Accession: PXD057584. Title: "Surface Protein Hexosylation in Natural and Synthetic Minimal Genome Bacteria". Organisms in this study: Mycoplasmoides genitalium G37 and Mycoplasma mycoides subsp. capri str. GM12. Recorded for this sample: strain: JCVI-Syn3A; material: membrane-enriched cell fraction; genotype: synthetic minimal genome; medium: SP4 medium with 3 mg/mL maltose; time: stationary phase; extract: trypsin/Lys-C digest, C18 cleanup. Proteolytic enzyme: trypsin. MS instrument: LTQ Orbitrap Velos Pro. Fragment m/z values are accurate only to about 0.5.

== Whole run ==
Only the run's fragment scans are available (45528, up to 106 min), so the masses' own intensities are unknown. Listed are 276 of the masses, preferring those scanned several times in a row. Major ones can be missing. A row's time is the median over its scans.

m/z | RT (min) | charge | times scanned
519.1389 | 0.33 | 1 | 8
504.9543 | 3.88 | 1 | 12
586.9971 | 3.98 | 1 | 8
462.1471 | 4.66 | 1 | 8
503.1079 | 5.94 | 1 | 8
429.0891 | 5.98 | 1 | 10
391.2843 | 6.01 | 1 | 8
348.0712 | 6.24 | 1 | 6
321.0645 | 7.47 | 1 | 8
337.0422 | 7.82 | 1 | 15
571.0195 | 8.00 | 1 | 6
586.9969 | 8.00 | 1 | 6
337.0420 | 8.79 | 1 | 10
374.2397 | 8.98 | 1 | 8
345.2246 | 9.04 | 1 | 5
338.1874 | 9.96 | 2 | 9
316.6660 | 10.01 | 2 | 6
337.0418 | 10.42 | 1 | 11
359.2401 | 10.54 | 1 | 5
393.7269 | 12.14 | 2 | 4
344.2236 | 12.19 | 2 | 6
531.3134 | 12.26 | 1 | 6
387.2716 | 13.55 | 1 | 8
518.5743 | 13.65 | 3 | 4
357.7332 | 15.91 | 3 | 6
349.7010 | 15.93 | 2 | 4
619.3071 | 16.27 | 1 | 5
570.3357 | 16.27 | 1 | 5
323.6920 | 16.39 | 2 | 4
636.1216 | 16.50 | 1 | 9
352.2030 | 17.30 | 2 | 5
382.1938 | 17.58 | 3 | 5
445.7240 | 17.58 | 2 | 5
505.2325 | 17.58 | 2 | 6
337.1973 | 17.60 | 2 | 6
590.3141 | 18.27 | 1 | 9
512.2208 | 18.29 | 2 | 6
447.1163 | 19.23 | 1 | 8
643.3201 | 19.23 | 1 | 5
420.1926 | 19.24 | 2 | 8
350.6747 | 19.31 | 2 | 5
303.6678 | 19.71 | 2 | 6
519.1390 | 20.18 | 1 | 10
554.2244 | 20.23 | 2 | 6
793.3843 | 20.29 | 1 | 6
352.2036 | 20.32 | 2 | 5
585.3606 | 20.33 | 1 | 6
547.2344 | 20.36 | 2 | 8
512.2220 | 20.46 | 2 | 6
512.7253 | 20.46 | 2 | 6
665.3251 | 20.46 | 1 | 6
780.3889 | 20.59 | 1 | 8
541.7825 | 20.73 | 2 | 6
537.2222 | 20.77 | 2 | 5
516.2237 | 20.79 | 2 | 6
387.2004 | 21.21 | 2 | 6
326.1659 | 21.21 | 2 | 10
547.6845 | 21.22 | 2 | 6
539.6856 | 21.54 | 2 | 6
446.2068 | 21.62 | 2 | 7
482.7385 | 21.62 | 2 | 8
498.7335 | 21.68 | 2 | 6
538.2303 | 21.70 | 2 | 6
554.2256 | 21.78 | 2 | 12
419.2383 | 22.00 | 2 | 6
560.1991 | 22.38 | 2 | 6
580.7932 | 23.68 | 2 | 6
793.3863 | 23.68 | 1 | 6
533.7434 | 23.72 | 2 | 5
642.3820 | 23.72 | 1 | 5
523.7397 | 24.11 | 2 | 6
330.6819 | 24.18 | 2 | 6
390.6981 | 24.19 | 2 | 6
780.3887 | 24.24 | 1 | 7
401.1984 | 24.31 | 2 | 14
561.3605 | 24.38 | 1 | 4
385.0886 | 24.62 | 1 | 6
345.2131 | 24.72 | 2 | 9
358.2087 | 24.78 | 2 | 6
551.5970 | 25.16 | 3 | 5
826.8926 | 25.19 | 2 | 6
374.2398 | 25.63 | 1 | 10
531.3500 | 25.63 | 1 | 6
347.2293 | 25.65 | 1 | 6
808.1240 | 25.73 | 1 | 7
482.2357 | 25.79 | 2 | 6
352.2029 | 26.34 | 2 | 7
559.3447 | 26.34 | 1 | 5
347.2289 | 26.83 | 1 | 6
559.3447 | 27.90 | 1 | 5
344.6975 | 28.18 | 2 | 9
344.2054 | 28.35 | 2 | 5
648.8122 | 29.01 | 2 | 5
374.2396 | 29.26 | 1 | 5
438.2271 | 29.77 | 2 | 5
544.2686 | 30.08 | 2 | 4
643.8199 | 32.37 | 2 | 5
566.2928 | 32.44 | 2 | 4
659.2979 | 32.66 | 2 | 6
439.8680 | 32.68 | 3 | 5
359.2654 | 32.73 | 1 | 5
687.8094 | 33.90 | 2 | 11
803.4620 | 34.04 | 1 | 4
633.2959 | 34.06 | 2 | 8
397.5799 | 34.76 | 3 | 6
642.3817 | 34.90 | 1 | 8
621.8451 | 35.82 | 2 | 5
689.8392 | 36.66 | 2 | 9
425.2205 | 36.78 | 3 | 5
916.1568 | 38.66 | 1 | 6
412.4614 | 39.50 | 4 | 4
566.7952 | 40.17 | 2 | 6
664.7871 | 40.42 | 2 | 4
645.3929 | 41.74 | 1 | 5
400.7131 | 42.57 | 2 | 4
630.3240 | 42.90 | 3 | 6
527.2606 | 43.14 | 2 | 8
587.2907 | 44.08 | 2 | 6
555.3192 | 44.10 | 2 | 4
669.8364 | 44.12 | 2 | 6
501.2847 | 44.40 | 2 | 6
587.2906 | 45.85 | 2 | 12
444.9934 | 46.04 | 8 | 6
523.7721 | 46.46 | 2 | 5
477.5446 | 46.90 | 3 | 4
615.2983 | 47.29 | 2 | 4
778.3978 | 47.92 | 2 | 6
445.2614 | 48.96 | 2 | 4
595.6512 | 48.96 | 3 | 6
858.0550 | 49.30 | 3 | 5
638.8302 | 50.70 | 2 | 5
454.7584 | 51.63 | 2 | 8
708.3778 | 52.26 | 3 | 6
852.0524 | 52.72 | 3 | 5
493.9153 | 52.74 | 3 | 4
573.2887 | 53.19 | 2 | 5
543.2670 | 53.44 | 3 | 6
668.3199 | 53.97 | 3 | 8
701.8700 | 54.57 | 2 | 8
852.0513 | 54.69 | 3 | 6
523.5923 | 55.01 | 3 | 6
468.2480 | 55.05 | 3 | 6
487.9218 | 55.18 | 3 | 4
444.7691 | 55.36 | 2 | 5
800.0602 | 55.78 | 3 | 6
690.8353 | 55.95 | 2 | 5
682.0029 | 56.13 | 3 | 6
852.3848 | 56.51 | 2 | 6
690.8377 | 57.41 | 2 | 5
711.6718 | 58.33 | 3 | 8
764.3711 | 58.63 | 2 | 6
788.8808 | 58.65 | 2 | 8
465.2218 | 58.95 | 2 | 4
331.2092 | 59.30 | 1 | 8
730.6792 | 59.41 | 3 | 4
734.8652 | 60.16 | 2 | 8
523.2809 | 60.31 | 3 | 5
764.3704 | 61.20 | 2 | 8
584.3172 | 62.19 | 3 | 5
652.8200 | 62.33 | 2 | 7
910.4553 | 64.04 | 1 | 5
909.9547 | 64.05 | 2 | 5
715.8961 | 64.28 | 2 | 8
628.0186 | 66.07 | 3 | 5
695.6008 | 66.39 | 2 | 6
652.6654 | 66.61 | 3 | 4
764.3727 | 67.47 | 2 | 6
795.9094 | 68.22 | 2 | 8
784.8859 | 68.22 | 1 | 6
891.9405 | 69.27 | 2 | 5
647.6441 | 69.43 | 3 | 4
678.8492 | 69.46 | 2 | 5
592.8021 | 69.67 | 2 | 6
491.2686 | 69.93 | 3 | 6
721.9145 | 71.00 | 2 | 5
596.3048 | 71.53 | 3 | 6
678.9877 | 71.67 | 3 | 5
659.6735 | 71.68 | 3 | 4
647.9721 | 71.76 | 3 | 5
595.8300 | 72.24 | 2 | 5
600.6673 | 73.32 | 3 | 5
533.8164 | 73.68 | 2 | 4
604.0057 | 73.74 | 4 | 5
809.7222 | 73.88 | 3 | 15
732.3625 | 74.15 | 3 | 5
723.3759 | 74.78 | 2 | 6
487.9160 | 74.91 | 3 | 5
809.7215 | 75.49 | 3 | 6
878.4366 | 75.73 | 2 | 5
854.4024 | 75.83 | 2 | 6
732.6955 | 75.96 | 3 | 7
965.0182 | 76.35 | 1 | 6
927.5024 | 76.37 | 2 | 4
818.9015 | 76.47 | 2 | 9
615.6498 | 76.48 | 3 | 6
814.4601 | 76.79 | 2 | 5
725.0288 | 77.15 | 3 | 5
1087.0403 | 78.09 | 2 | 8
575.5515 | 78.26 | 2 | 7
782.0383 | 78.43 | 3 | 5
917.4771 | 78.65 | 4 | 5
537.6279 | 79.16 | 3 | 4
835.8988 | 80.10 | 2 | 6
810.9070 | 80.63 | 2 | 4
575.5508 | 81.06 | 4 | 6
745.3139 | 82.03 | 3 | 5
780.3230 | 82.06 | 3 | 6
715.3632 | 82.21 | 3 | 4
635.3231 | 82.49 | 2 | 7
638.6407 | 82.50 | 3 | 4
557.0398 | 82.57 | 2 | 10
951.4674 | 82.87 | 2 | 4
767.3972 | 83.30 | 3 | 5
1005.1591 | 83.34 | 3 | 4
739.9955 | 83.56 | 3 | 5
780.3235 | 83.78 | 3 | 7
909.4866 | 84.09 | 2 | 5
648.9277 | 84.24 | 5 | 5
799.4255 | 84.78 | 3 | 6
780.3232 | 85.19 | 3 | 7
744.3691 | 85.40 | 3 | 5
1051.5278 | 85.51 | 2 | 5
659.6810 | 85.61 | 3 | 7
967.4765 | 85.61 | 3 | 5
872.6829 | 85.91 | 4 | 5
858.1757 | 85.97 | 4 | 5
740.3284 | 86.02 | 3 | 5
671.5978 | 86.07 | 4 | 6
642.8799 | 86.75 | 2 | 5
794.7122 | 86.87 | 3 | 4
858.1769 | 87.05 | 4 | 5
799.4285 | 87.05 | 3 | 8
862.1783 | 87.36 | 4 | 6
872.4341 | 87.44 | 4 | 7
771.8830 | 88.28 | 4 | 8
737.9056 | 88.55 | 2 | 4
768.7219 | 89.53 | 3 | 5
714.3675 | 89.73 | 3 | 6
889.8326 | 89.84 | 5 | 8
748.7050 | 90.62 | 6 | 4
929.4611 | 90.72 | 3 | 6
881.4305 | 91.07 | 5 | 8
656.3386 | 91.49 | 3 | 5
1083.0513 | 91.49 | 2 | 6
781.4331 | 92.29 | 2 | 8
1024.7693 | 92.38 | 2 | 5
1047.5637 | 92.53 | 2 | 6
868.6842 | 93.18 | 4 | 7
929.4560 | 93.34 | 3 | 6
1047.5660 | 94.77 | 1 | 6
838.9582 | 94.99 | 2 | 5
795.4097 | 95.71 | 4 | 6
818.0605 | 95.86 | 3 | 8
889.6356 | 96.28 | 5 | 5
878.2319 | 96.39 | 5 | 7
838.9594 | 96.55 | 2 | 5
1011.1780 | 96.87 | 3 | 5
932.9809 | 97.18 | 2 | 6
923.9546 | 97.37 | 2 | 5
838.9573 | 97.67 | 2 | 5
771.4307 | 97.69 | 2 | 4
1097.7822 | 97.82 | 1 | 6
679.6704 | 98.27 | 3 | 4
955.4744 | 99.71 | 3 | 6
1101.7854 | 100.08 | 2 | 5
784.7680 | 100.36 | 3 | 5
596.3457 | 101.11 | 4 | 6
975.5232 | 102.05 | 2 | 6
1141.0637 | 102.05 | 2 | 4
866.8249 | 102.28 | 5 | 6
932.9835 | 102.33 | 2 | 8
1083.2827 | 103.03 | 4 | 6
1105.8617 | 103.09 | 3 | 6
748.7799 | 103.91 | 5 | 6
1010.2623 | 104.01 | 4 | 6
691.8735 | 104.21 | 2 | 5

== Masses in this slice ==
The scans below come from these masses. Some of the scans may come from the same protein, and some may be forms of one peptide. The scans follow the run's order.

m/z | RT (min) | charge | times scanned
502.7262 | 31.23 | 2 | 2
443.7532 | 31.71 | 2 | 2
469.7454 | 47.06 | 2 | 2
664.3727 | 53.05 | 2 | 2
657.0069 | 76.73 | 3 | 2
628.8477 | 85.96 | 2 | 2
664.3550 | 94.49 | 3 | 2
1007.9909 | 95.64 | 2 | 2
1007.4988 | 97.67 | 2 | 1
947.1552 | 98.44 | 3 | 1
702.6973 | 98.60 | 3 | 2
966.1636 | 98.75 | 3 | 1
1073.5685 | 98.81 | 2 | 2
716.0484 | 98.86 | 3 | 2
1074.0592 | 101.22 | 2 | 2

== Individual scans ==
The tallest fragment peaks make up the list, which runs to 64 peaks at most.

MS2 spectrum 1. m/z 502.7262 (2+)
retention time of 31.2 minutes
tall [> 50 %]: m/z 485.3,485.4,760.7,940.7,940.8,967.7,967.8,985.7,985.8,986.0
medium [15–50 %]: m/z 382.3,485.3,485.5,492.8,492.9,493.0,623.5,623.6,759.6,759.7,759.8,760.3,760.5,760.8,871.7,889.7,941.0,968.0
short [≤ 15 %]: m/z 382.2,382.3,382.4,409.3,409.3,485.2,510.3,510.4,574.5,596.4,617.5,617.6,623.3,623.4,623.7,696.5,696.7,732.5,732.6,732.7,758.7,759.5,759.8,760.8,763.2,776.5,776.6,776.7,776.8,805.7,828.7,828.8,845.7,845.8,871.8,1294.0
Marked peaks:
  409.3 y3 +SM(+15.99)R
  510.4 y4 +T
  623.5 y5 +L
  760.7 y6 +H
  889.7 y7 +E
  382.3 b3 +DEH
  596.4 b5 +LT
  871.7 y7-H2O
Proposed sequence: DEHLTSM(+15.99)R, tentative
From: HAD hydrolase, IIB family protein (TS59_0086, A0AAE2EHU3, Mycoplasma mycoides), if the peptide is right

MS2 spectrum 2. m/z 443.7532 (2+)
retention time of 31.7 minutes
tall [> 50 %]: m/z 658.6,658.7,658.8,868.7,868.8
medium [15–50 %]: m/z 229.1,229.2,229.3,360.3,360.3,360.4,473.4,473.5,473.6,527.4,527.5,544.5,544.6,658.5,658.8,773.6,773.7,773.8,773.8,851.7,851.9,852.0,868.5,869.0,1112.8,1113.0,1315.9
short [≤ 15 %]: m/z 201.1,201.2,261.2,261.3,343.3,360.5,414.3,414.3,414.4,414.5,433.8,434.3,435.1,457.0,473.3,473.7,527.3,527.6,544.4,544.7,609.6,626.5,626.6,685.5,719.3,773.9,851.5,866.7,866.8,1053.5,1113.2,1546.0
Marked peaks:
  261.2 y2 +NK
  360.3 y3 +V
  473.5 y4 +I
  544.5 y5 +A
  658.7 y6 +N
  773.8 y7 +D
  229.2 b2 +ID
  414.3 b4 +NA
  527.4 b5 +I
  626.5 b6 +V
  609.6 b6-NH3
  201.2 a2
Proposed sequence: IDNAIVNK, good
From: HAD hydrolase, IIB family protein (TS59_0086, A0AAE2EHU3, Mycoplasma mycoides)

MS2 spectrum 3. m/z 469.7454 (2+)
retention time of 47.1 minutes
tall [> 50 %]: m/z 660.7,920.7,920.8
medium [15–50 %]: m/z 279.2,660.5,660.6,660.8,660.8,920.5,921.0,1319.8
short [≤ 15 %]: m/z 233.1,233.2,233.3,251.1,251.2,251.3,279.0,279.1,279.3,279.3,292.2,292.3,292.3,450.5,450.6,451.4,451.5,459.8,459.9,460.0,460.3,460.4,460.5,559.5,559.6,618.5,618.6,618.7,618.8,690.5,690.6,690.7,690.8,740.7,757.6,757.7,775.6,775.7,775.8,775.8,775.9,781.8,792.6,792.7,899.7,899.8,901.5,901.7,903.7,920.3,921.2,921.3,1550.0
Marked peaks:
  559.6 y5
  660.7 y6 +T
  775.7 y7 +D
  279.2 b2 +YD
  792.7 b7
  757.7 y7-H2O
  251.2 a2
Proposed sequence: YDTDAIIK, tentative
From: Transcription termination/antitermination protein NusA (nusA, A0AAE2EJ23, Mycoplasma mycoides), if the peptide is right

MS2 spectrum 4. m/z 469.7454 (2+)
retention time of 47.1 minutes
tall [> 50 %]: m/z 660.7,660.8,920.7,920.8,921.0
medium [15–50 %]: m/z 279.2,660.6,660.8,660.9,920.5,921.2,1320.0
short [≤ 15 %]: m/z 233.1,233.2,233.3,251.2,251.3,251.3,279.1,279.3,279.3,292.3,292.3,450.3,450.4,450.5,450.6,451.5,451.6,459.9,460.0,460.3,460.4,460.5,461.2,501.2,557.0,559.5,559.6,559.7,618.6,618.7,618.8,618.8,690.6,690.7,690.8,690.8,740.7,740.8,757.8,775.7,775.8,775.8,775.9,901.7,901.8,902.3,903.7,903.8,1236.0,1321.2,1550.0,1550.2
Marked peaks:
  559.6 y5
  660.8 y6 +T
  775.8 y7 +D
  279.2 b2 +YD
  757.8 y7-H2O
  251.3 a2
Proposed sequence: YDTDAIIK, speculative
From: Transcription termination/antitermination protein NusA (nusA, A0AAE2EJ23, Mycoplasma mycoides), if the peptide is right

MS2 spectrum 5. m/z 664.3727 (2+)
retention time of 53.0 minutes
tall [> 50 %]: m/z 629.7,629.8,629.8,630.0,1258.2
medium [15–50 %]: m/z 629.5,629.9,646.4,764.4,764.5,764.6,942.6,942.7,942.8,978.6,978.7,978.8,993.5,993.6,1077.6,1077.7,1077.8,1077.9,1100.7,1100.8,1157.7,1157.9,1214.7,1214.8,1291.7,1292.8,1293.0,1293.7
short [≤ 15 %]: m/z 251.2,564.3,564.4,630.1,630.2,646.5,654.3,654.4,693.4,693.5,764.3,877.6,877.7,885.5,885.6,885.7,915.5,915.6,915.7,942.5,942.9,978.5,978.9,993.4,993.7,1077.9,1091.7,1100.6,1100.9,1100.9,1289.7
Marked peaks:
  693.5 y6
  764.5 y7 +A
  877.6 y8 +I
  978.7 y9 +T
  1077.8 y10 +V
  1214.8 y11 +H
  251.2 b2 +IH
  564.4 b5 +VTI
Proposed sequence: IHVTIATGQPYK, fair
From: HAD hydrolase, IIB family protein (TS59_0086, A0AAE2EHU3, Mycoplasma mycoides), if the peptide is right

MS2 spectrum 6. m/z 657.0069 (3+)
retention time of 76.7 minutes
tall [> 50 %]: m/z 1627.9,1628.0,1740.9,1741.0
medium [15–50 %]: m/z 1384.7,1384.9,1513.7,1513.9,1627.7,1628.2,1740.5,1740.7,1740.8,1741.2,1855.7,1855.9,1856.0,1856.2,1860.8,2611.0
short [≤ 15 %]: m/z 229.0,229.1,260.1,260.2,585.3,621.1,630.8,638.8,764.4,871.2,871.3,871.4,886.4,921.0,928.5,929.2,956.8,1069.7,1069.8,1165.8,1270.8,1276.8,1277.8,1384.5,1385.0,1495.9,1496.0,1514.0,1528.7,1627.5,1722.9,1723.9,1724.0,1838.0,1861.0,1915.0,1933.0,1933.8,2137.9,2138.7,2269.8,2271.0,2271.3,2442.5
Marked peaks:
  260.2 y2 +LK
  886.4 y7
  1270.8 y11
  1384.7 y12 +N
  1513.9 y13 +E
  1627.9 y14 +N
  1741.0 y15 +I
  871.4 y15^2
  1855.9 y16 +D
  928.5 y16^2
  229.1 b2 +ID
  585.3 b5 +INE
  1495.9 y13-H2O
  1722.9 y15-H2O
  1724.0 y15-NH3
  1838.0 y16-H2O
Proposed sequence: IDINENTGLITMHQELK, firm
From: Transcription termination/antitermination protein NusA (nusA, A0AAE2EJ23, Mycoplasma mycoides)

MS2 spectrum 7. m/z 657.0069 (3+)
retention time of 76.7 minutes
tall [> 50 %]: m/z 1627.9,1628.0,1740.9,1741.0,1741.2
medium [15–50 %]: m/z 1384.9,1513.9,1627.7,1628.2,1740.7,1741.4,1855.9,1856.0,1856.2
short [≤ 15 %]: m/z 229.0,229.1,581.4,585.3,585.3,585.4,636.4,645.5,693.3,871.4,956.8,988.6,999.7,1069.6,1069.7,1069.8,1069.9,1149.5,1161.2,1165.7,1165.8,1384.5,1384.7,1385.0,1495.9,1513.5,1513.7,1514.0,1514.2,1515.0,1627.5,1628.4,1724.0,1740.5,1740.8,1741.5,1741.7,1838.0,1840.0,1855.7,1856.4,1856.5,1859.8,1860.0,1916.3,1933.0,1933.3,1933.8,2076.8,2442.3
The same precursor as scan 6 and at about the same time. The peaks in common include that scan's b2, b5, y12, y13, y14, y15, y15^2 and y16.
Marked peaks:
  999.7 y8
  1384.9 y12
  693.3 y12^2
  1513.9 y13 +E
  1628.0 y14 +N
  1741.0 y15 +I
  871.4 y15^2
  1856.0 y16 +D
  229.1 b2 +ID
  585.3 b5 +INE
  1495.9 y13-H2O
  1724.0 y15-NH3
  1838.0 y16-H2O
Proposed sequence: IDINENTGLITMHQELK, good
From: Transcription termination/antitermination protein NusA (nusA, A0AAE2EJ23, Mycoplasma mycoides)

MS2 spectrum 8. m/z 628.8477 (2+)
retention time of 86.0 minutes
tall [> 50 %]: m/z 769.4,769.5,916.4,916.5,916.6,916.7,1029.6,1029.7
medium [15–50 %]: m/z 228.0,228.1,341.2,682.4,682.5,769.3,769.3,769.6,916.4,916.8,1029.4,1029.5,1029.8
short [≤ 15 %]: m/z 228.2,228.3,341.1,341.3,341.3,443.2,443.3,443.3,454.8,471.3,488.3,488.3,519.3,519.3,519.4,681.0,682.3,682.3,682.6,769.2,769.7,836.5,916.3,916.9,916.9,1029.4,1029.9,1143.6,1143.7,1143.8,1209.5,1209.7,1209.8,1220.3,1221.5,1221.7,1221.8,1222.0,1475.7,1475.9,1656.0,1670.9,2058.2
Marked peaks:
  519.3 y5
  682.4 y6 +Y
  769.4 y7 +S
  916.5 y8 +F
  1029.7 y9 +I
  1143.7 y10 +N
  228.1 b2 +IN
  341.2 b3 +I
  488.3 b4 +F
  471.3 b4-NH3
Proposed sequence: INIFSYSTALK, firm
From: Transcription termination/antitermination protein NusA (nusA, A0AAE2EJ23, Mycoplasma mycoides)

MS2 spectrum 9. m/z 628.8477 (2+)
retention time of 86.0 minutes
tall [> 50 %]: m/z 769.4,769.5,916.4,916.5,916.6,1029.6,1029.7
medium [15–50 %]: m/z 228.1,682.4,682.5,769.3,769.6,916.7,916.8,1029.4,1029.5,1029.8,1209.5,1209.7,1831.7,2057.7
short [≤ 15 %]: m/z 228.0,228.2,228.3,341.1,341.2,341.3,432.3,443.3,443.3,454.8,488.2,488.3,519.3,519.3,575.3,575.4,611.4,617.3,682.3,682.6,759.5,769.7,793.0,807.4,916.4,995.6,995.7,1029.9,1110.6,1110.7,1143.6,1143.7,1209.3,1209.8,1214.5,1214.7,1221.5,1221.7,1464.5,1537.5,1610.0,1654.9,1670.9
Same precursor as scan 8 and at about the same time. Shared peaks include scan 8's b3, b4, y5, y6, y7, y8, y9 and y10.
Marked peaks:
  432.3 y4
  519.3 y5 +S
  682.4 y6 +Y
  769.4 y7 +S
  916.5 y8 +F
  1029.6 y9 +I
  1143.7 y10 +N
  228.1 b2 +IN
  341.2 b3 +I
  488.3 b4 +F
  575.3 b5 +S
  1110.6 b10
  807.4 b7-H2O
Proposed sequence: INIFSYSTALK, firm
From: Transcription termination/antitermination protein NusA (nusA, A0AAE2EJ23, Mycoplasma mycoides)

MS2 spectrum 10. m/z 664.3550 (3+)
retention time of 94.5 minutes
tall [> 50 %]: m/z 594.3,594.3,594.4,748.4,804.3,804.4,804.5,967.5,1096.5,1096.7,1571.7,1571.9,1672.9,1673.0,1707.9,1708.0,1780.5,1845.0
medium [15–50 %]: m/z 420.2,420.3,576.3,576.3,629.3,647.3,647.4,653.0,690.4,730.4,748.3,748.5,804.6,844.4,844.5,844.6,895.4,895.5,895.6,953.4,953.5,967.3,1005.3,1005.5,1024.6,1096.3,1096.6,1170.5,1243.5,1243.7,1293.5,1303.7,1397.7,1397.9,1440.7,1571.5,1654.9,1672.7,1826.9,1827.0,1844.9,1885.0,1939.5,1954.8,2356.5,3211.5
Marked peaks:
  420.3 y4
  647.4 y6 +NI
  748.4 y7 +T
  895.5 y8 +F
  1024.6 y9 +E
  1397.7 y12 +PIY
  804.4 b7
  967.5 b8 +Y
  1096.5 b9 +E
  1243.5 b10 +F
  1571.9 b13 +TNI
  1672.9 b14 +T
  1845.0 b16 +AT
  690.4 y12-H2O^2
  576.3 b5-H2O
  1440.7 b12-H2O
  594.3 b5 or y10^2
Proposed sequence: HIETIPIYEFTNITATK, firm
From: HAD hydrolase, IIB family protein (TS59_0086, A0AAE2EHU3, Mycoplasma mycoides)

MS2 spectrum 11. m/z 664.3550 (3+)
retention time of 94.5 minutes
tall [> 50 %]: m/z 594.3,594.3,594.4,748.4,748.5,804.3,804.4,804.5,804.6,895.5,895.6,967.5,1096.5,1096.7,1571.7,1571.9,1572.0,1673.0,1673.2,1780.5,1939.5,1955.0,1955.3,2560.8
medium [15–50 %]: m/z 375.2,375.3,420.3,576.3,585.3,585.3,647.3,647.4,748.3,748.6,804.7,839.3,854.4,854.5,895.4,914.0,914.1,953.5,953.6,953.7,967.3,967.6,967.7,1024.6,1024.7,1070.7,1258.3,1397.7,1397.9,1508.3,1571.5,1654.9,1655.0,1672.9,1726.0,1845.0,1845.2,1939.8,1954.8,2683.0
Same precursor as scan 10 and at about the same time. The peaks in common include that scan's b14, b16, y4, y6, y7, y8, y9 and y12.
Marked peaks:
  420.3 y4
  647.4 y6 +NI
  748.5 y7 +T
  375.2 y7^2
  895.6 y8 +F
  1024.7 y9 +E
  1397.9 y12 +PIY
  804.5 b7
  967.5 b8 +Y
  1096.5 b9 +E
  1571.9 b13
  1673.0 b14 +T
  1845.0 b16 +AT
  585.3 y10-H2O^2
  576.3 b5-H2O
  1654.9 b14-H2O
  914.1 b16-H2O^2
  594.3 y10^2 or b5
Proposed sequence: HIETIPIYEFTNITATK, firm
From: HAD hydrolase, IIB family protein (TS59_0086, A0AAE2EHU3, Mycoplasma mycoides)

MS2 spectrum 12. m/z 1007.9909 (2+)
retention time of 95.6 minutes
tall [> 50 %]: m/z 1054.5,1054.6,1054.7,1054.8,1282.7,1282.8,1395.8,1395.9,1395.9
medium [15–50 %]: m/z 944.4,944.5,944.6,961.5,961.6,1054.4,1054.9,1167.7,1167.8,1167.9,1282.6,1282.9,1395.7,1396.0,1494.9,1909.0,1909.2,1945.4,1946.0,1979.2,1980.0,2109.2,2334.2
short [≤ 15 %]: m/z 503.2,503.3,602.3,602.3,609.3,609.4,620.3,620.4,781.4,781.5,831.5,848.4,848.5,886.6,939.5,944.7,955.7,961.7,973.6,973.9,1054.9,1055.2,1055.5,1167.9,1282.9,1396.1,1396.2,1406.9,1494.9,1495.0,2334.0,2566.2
Marked peaks:
  609.3 y4
  781.5 y6 +TA
  939.5 y8 +GT
  1054.6 y9 +N(+0.98)
  1167.8 y10 +I
  1282.8 y11 +D
  1395.9 y12 +L
  1494.9 y13 +V
  886.6 y15^2 +NY
  620.4 b5
  848.5 b7 +LD
  961.6 b8 +I
  1406.9 b13
  503.3 b4-H2O
  602.3 b5-H2O
  831.5 b7-NH3
  944.5 b8-NH3
Proposed sequence: ENNYVLDIN(+0.98)GTTAYLWK, good
From: Transcription termination/antitermination protein NusA (nusA, A0AAE2EJ23, Mycoplasma mycoides)

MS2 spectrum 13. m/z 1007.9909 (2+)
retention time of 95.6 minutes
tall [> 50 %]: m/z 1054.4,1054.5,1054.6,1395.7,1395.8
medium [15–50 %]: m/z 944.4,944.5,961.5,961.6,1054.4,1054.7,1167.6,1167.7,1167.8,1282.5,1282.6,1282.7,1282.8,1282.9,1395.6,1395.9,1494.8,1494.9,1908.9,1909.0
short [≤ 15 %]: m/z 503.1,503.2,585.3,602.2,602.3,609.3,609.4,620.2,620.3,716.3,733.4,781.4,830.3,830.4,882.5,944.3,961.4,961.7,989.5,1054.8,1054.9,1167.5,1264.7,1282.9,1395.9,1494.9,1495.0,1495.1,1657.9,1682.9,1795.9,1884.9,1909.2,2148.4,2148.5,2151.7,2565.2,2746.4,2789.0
The same precursor as scan 12 and at about the same time. The peaks in common include that scan's b8, y4, y6, y9, y10, y11, y12 and y13.
Marked peaks:
  609.3 y4
  781.4 y6 +TA
  882.5 y7 +T
  1054.5 y9 +N(+0.98)G
  1167.7 y10 +I
  1282.6 y11 +D
  1395.8 y12 +L
  1494.8 y13 +V
  1657.9 y14 +Y
  620.3 b5
  733.4 b6 +L
  961.6 b8 +DI
  1682.9 b15
  1264.7 y11-H2O
  503.2 b4-H2O
  602.3 b5-H2O
  716.3 b6-NH3
  830.3 b7-H2O
  944.4 b8-NH3
Proposed sequence: ENNYVLDIN(+0.98)GTTAYLWK, firm
From: Transcription termination/antitermination protein NusA (nusA, A0AAE2EJ23, Mycoplasma mycoides)

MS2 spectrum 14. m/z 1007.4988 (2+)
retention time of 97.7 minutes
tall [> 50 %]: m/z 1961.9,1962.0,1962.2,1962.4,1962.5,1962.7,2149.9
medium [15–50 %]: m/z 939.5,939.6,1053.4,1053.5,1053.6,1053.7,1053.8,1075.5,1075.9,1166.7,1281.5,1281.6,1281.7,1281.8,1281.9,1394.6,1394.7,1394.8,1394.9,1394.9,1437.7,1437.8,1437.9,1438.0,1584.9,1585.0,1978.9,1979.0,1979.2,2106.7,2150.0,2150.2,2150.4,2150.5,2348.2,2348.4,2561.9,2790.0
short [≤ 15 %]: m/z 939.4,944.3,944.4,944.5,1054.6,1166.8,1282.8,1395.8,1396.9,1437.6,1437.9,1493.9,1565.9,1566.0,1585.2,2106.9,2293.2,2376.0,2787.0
Marked peaks:
  939.5 y8
  1053.6 y9 +N
  1166.7 y10 +I
  1281.7 y11 +D
  1394.7 y12 +L
  1493.9 y13 +V
  1075.5 b9
  944.4 b8-NH3
Proposed sequence: ENNYVLDINGTTAYLWK, good
From: Transcription termination/antitermination protein NusA (nusA, A0AAE2EJ23, Mycoplasma mycoides)

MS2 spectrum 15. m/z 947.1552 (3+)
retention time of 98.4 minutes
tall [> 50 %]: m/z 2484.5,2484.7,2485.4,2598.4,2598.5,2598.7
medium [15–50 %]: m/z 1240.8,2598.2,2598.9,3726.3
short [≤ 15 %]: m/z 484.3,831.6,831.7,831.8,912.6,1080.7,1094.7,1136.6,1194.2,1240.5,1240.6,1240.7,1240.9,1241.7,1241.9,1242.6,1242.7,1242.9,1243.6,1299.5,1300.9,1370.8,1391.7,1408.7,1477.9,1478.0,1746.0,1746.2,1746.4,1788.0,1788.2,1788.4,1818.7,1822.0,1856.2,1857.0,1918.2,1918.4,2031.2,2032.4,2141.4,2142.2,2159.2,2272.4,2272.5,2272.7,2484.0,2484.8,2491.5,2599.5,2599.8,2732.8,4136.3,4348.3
Marked peaks:
  1240.8 y10
  1746.0 y14
  1918.4 y16 +GD
  2031.2 y17 +I
  2159.2 y18 +Q
  2272.5 y19 +I
  1136.6 y19^2
  1194.2 y20^2 +D
  2484.5 y21 +P
  1242.7 y21^2
  2598.5 y22 +N
  1094.7 b10
  2141.4 y18-H2O
  2032.4 y17 isotope
Proposed sequence: LKNPDIQIGDTIYKPIEFSEEFSR, good
From: Transcription termination/antitermination protein NusA (nusA, A0AAE2EJ23, Mycoplasma mycoides)

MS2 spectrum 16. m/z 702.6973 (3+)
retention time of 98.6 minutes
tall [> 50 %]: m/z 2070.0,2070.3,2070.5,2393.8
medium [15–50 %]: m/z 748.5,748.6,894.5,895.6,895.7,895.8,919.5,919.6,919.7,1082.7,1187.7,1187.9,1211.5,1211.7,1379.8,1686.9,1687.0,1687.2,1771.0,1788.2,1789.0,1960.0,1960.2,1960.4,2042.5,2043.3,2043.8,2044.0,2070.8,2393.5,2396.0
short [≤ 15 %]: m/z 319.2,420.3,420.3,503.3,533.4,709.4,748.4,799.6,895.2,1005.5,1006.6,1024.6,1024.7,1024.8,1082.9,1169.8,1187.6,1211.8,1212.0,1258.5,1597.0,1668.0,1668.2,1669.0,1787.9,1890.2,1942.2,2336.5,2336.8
Against scan 10, this peptide measures about 115.03 Da heavier. Shared peaks include that scan's y4, y7, y8 and y9. Moved by the same mass: that scan's b7 to 919.5 (b8 here), b8 to 1082.7 (b9 here), b9 to 1211.7 (b10 here), b13 to 1687.0 (b14 here), b14 to 1788.2 (b15 here).
Marked peaks:
  319.2 y3 +ATK
  420.3 y4 +T
  533.4 y5 +I
  748.5 y7 +TN
  895.6 y8 +F
  1024.6 y9 +E
  1187.7 y10 +Y
  709.4 b6
  919.5 b8 +PI
  1082.7 b9 +Y
  1211.7 b10 +E
  1687.0 b14
  1788.2 b15 +T
  894.5 b15^2
  1960.2 b17 +AT
  1379.8 y12-H2O
  1669.0 b14-H2O
  1789.0 b15 isotope
Proposed sequence: N(+0.98)HIETIPIYEFTNITATK, good
From: HAD hydrolase, IIB family protein (TS59_0086, A0AAE2EHU3, Mycoplasma mycoides)

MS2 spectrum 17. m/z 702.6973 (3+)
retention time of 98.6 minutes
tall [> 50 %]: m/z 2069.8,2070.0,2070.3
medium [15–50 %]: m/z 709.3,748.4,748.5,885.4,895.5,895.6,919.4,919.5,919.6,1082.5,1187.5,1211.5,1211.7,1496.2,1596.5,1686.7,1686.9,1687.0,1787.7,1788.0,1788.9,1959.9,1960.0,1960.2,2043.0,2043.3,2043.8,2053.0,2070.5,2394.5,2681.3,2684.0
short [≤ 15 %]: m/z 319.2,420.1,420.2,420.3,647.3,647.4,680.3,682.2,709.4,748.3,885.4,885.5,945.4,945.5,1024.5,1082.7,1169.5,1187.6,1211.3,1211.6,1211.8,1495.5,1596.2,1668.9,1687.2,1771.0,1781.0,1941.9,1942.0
Same precursor as scan 16 and at about the same time. The peaks in common include scan 16's b14, b17, y3, y4, y7, y8, y9 and y10.
Marked peaks:
  319.2 y3 +ATK
  420.2 y4 +T
  647.4 y6 +NI
  748.5 y7 +T
  895.5 y8 +F
  1024.5 y9 +E
  1187.5 y10 +Y
  709.3 b6
  919.5 b8 +PI
  1082.5 b9 +Y
  1211.5 b10 +E
  1686.9 b14
  1787.7 b15 +T
  1960.0 b17 +AT
  1169.5 y10-H2O
  1668.9 b14-H2O
  885.4 b15-H2O^2
  1942.0 b17-H2O
Proposed sequence: N(+0.98)HIETIPIYEFTNITATK, good
From: HAD hydrolase, IIB family protein (TS59_0086, A0AAE2EHU3, Mycoplasma mycoides)

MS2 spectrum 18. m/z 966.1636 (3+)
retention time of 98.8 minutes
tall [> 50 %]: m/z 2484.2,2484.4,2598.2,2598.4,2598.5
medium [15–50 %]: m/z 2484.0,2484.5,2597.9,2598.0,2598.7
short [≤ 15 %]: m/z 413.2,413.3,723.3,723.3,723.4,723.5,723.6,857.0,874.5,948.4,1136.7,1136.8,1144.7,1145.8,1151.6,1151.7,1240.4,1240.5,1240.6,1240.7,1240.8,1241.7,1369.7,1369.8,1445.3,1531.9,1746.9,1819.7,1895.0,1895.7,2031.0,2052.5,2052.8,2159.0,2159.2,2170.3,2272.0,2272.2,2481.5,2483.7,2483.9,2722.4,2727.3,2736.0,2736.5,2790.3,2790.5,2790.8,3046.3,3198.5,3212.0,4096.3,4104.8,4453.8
Marked peaks:
  1240.5 y10
  1531.9 y12 +YK
  2031.0 y17
  2159.2 y18 +Q
  2272.2 y19 +I
  1136.7 y19^2
  2484.2 y21 +PD
  2598.4 y22 +N
  413.2 b3 +(+57.02)-LKN
  1151.7 b10
  2722.4 b23
Proposed sequence: (+57.02)-LKNPDIQIGDTIYKPIEFSEEFSR, tentative
From: Transcription termination/antitermination protein NusA (nusA, A0AAE2EJ23, Mycoplasma mycoides), if the peptide is right

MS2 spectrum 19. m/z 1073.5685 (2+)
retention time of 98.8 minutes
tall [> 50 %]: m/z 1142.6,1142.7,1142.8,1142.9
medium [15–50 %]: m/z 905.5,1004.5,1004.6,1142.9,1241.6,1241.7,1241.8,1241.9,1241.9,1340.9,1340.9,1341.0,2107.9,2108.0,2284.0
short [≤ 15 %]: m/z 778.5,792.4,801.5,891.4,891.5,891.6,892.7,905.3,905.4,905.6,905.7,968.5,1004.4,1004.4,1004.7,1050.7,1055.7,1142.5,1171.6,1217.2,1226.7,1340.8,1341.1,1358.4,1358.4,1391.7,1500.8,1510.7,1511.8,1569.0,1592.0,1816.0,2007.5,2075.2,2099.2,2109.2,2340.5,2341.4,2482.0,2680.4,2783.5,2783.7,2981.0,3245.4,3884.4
Marked peaks:
  1142.7 y11
  1241.8 y12 +V
  1340.9 y13 +V
  1569.0 y15 +DI
  905.5 b8
  1004.6 b9 +V
  778.5 a7
Proposed sequence: IGDEYDIVVPDTQLSLAIGK, tentative
From: Transcription termination/antitermination protein NusA (nusA, A0AAE2EJ23, Mycoplasma mycoides), if the peptide is right

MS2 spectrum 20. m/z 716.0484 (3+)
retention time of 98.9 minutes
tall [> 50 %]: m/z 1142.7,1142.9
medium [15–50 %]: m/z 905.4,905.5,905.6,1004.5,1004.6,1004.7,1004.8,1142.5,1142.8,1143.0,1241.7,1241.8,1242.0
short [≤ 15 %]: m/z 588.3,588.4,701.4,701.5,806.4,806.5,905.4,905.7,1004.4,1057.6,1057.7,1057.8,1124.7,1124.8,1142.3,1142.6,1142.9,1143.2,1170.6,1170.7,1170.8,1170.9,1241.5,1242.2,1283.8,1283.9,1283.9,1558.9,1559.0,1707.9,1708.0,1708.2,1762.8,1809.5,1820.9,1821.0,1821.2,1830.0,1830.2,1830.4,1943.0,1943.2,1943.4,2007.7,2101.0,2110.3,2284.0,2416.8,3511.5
Marked peaks:
  588.4 y6
  701.4 y7 +L
  1142.9 y11
  1241.8 y12 +V
  806.4 b7
  905.5 b8 +V
  1004.7 b9 +V
  1559.0 b14
  1830.2 b17 +SLA
  1943.2 b18 +I
  1124.7 y11-H2O
Proposed sequence: IGDEYDIVVPDTQLSLAIGK, good
From: Transcription termination/antitermination protein NusA (nusA, A0AAE2EJ23, Mycoplasma mycoides)

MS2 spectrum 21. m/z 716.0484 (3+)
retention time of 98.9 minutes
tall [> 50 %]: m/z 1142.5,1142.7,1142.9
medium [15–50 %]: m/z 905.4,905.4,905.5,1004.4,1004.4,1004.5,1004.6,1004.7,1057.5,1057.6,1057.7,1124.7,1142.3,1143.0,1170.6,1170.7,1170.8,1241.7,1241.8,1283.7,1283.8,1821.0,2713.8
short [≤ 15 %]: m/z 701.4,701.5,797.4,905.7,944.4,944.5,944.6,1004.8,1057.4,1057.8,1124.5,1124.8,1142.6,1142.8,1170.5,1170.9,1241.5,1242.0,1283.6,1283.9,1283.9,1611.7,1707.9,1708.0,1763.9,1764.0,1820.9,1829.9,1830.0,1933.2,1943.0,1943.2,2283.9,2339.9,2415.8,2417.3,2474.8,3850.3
The same precursor as scan 20 and at about the same time. The peaks in common include that scan's b8, b9, b17, b18, y7, y11 and y12.
Marked peaks:
  701.5 y7
  1142.7 y11
  1241.8 y12 +V
  905.5 b8
  1004.5 b9 +V
  1829.9 b17
  1943.0 b18 +I
  1124.7 y11-H2O
Proposed sequence: IGDEYDIVVPDTQLSLAIGK, good
From: Transcription termination/antitermination protein NusA (nusA, A0AAE2EJ23, Mycoplasma mycoides)

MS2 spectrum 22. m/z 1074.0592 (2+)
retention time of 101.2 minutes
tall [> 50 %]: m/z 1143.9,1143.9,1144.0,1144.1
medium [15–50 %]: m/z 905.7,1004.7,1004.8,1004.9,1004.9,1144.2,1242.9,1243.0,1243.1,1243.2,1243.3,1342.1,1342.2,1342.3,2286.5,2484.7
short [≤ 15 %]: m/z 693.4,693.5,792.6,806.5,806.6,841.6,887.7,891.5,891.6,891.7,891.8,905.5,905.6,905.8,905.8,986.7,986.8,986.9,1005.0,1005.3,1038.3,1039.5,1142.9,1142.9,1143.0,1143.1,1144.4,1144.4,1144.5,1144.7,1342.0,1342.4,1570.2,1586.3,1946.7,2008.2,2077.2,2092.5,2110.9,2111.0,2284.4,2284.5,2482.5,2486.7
Marked peaks:
  1144.0 y11
  1243.1 y12 +V
  1342.2 y13 +V
  1570.2 y15 +DI
  693.5 b6
  806.6 b7 +I
  905.7 b8 +V
  1004.9 b9 +V
  887.7 b8-H2O
  986.8 b9-H2O
Proposed sequence: IGDEYDIVVPDTQ(+0.98)LSLAIGK, tentative
From: Transcription termination/antitermination protein NusA (nusA, A0AAE2EJ23, Mycoplasma mycoides), if the peptide is right

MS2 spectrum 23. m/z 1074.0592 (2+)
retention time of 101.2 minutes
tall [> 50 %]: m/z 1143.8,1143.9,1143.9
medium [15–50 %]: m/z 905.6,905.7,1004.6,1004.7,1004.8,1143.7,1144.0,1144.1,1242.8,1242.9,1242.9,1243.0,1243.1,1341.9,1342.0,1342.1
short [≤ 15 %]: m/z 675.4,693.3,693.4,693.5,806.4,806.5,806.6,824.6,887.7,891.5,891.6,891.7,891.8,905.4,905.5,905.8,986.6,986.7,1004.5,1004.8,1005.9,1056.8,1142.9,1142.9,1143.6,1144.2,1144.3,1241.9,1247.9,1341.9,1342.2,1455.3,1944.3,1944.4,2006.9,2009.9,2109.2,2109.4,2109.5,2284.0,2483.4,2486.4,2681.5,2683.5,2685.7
Relative to scan 20, this peptide measures about 0.98 Da heavier. The peaks in common include scan 20's b7, b8 and b9.
Marked peaks:
  1143.9 y11
  1242.9 y12 +V
  1342.0 y13 +V
  1455.3 y14 +I
  693.4 b6
  806.5 b7 +I
  905.6 b8 +V
  1004.7 b9 +V
  1944.3 b18
  675.4 b6-H2O
  887.7 b8-H2O
  986.7 b9-H2O
Proposed sequence: IGDEYDIVVPDTQ(+0.98)LSLAIGK, fair
From: Transcription termination/antitermination protein NusA (nusA, A0AAE2EJ23, Mycoplasma mycoides), if the peptide is right

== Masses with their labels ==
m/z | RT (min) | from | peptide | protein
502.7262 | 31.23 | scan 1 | DEHLTSM(+15.99)R (uncertain) | HAD hydrolase, IIB family protein (A0AAE2EHU3), if the peptide is right
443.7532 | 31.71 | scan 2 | IDNAIVNK | HAD hydrolase, IIB family protein (A0AAE2EHU3)
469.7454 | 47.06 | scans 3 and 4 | YDTDAIIK (only a guess) | nusA, if the peptide is right
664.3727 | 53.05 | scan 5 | IHVTIATGQPYK (uncertain) | HAD hydrolase, IIB family protein (A0AAE2EHU3), if the peptide is right
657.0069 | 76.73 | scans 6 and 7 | IDINENTGLITMHQELK | nusA
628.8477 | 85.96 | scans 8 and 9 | INIFSYSTALK | nusA
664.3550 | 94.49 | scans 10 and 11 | HIETIPIYEFTNITATK | HAD hydrolase, IIB family protein (A0AAE2EHU3)
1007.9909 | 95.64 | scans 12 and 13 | ENNYVLDIN(+0.98)GTTAYLWK | nusA
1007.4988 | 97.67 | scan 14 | ENNYVLDINGTTAYLWK | nusA
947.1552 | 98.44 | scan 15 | LKNPDIQIGDTIYKPIEFSEEFSR | nusA
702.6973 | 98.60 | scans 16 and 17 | N(+0.98)HIETIPIYEFTNITATK | HAD hydrolase, IIB family protein (A0AAE2EHU3)
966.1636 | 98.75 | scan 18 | (+57.02)-LKNPDIQIGDTIYKPIEFSEEFSR (only a guess) | nusA, if the peptide is right
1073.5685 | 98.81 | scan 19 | IGDEYDIVVPDTQLSLAIGK (uncertain) | nusA, if the peptide is right
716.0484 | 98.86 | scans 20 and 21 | IGDEYDIVVPDTQLSLAIGK | nusA
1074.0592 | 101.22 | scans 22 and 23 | IGDEYDIVVPDTQ(+0.98)LSLAIGK (uncertain) | nusA, if the peptide is right

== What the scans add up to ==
- Scans 2, 10, 11, 16 and 17: 3 peptides of HAD hydrolase, IIB family protein (TS59_0086, A0AAE2EHU3, Mycoplasma mycoides). These scans cover residues 90-97 and 189-206 of its 279 residues. Scans 1 and 5 may belong here too.
- Scans 6, 7, 8, 9, 12, 13, 14, 15, 20 and 21: 5 peptides of Transcription termination/antitermination protein NusA (nusA, A0AAE2EJ23, Mycoplasma mycoides). These scans cover residues 49-65, 86-109, 153-169, 304-323 and 339-349 of its 584 residues. Scans 3, 4, 18, 19, 22 and 23 may belong here too.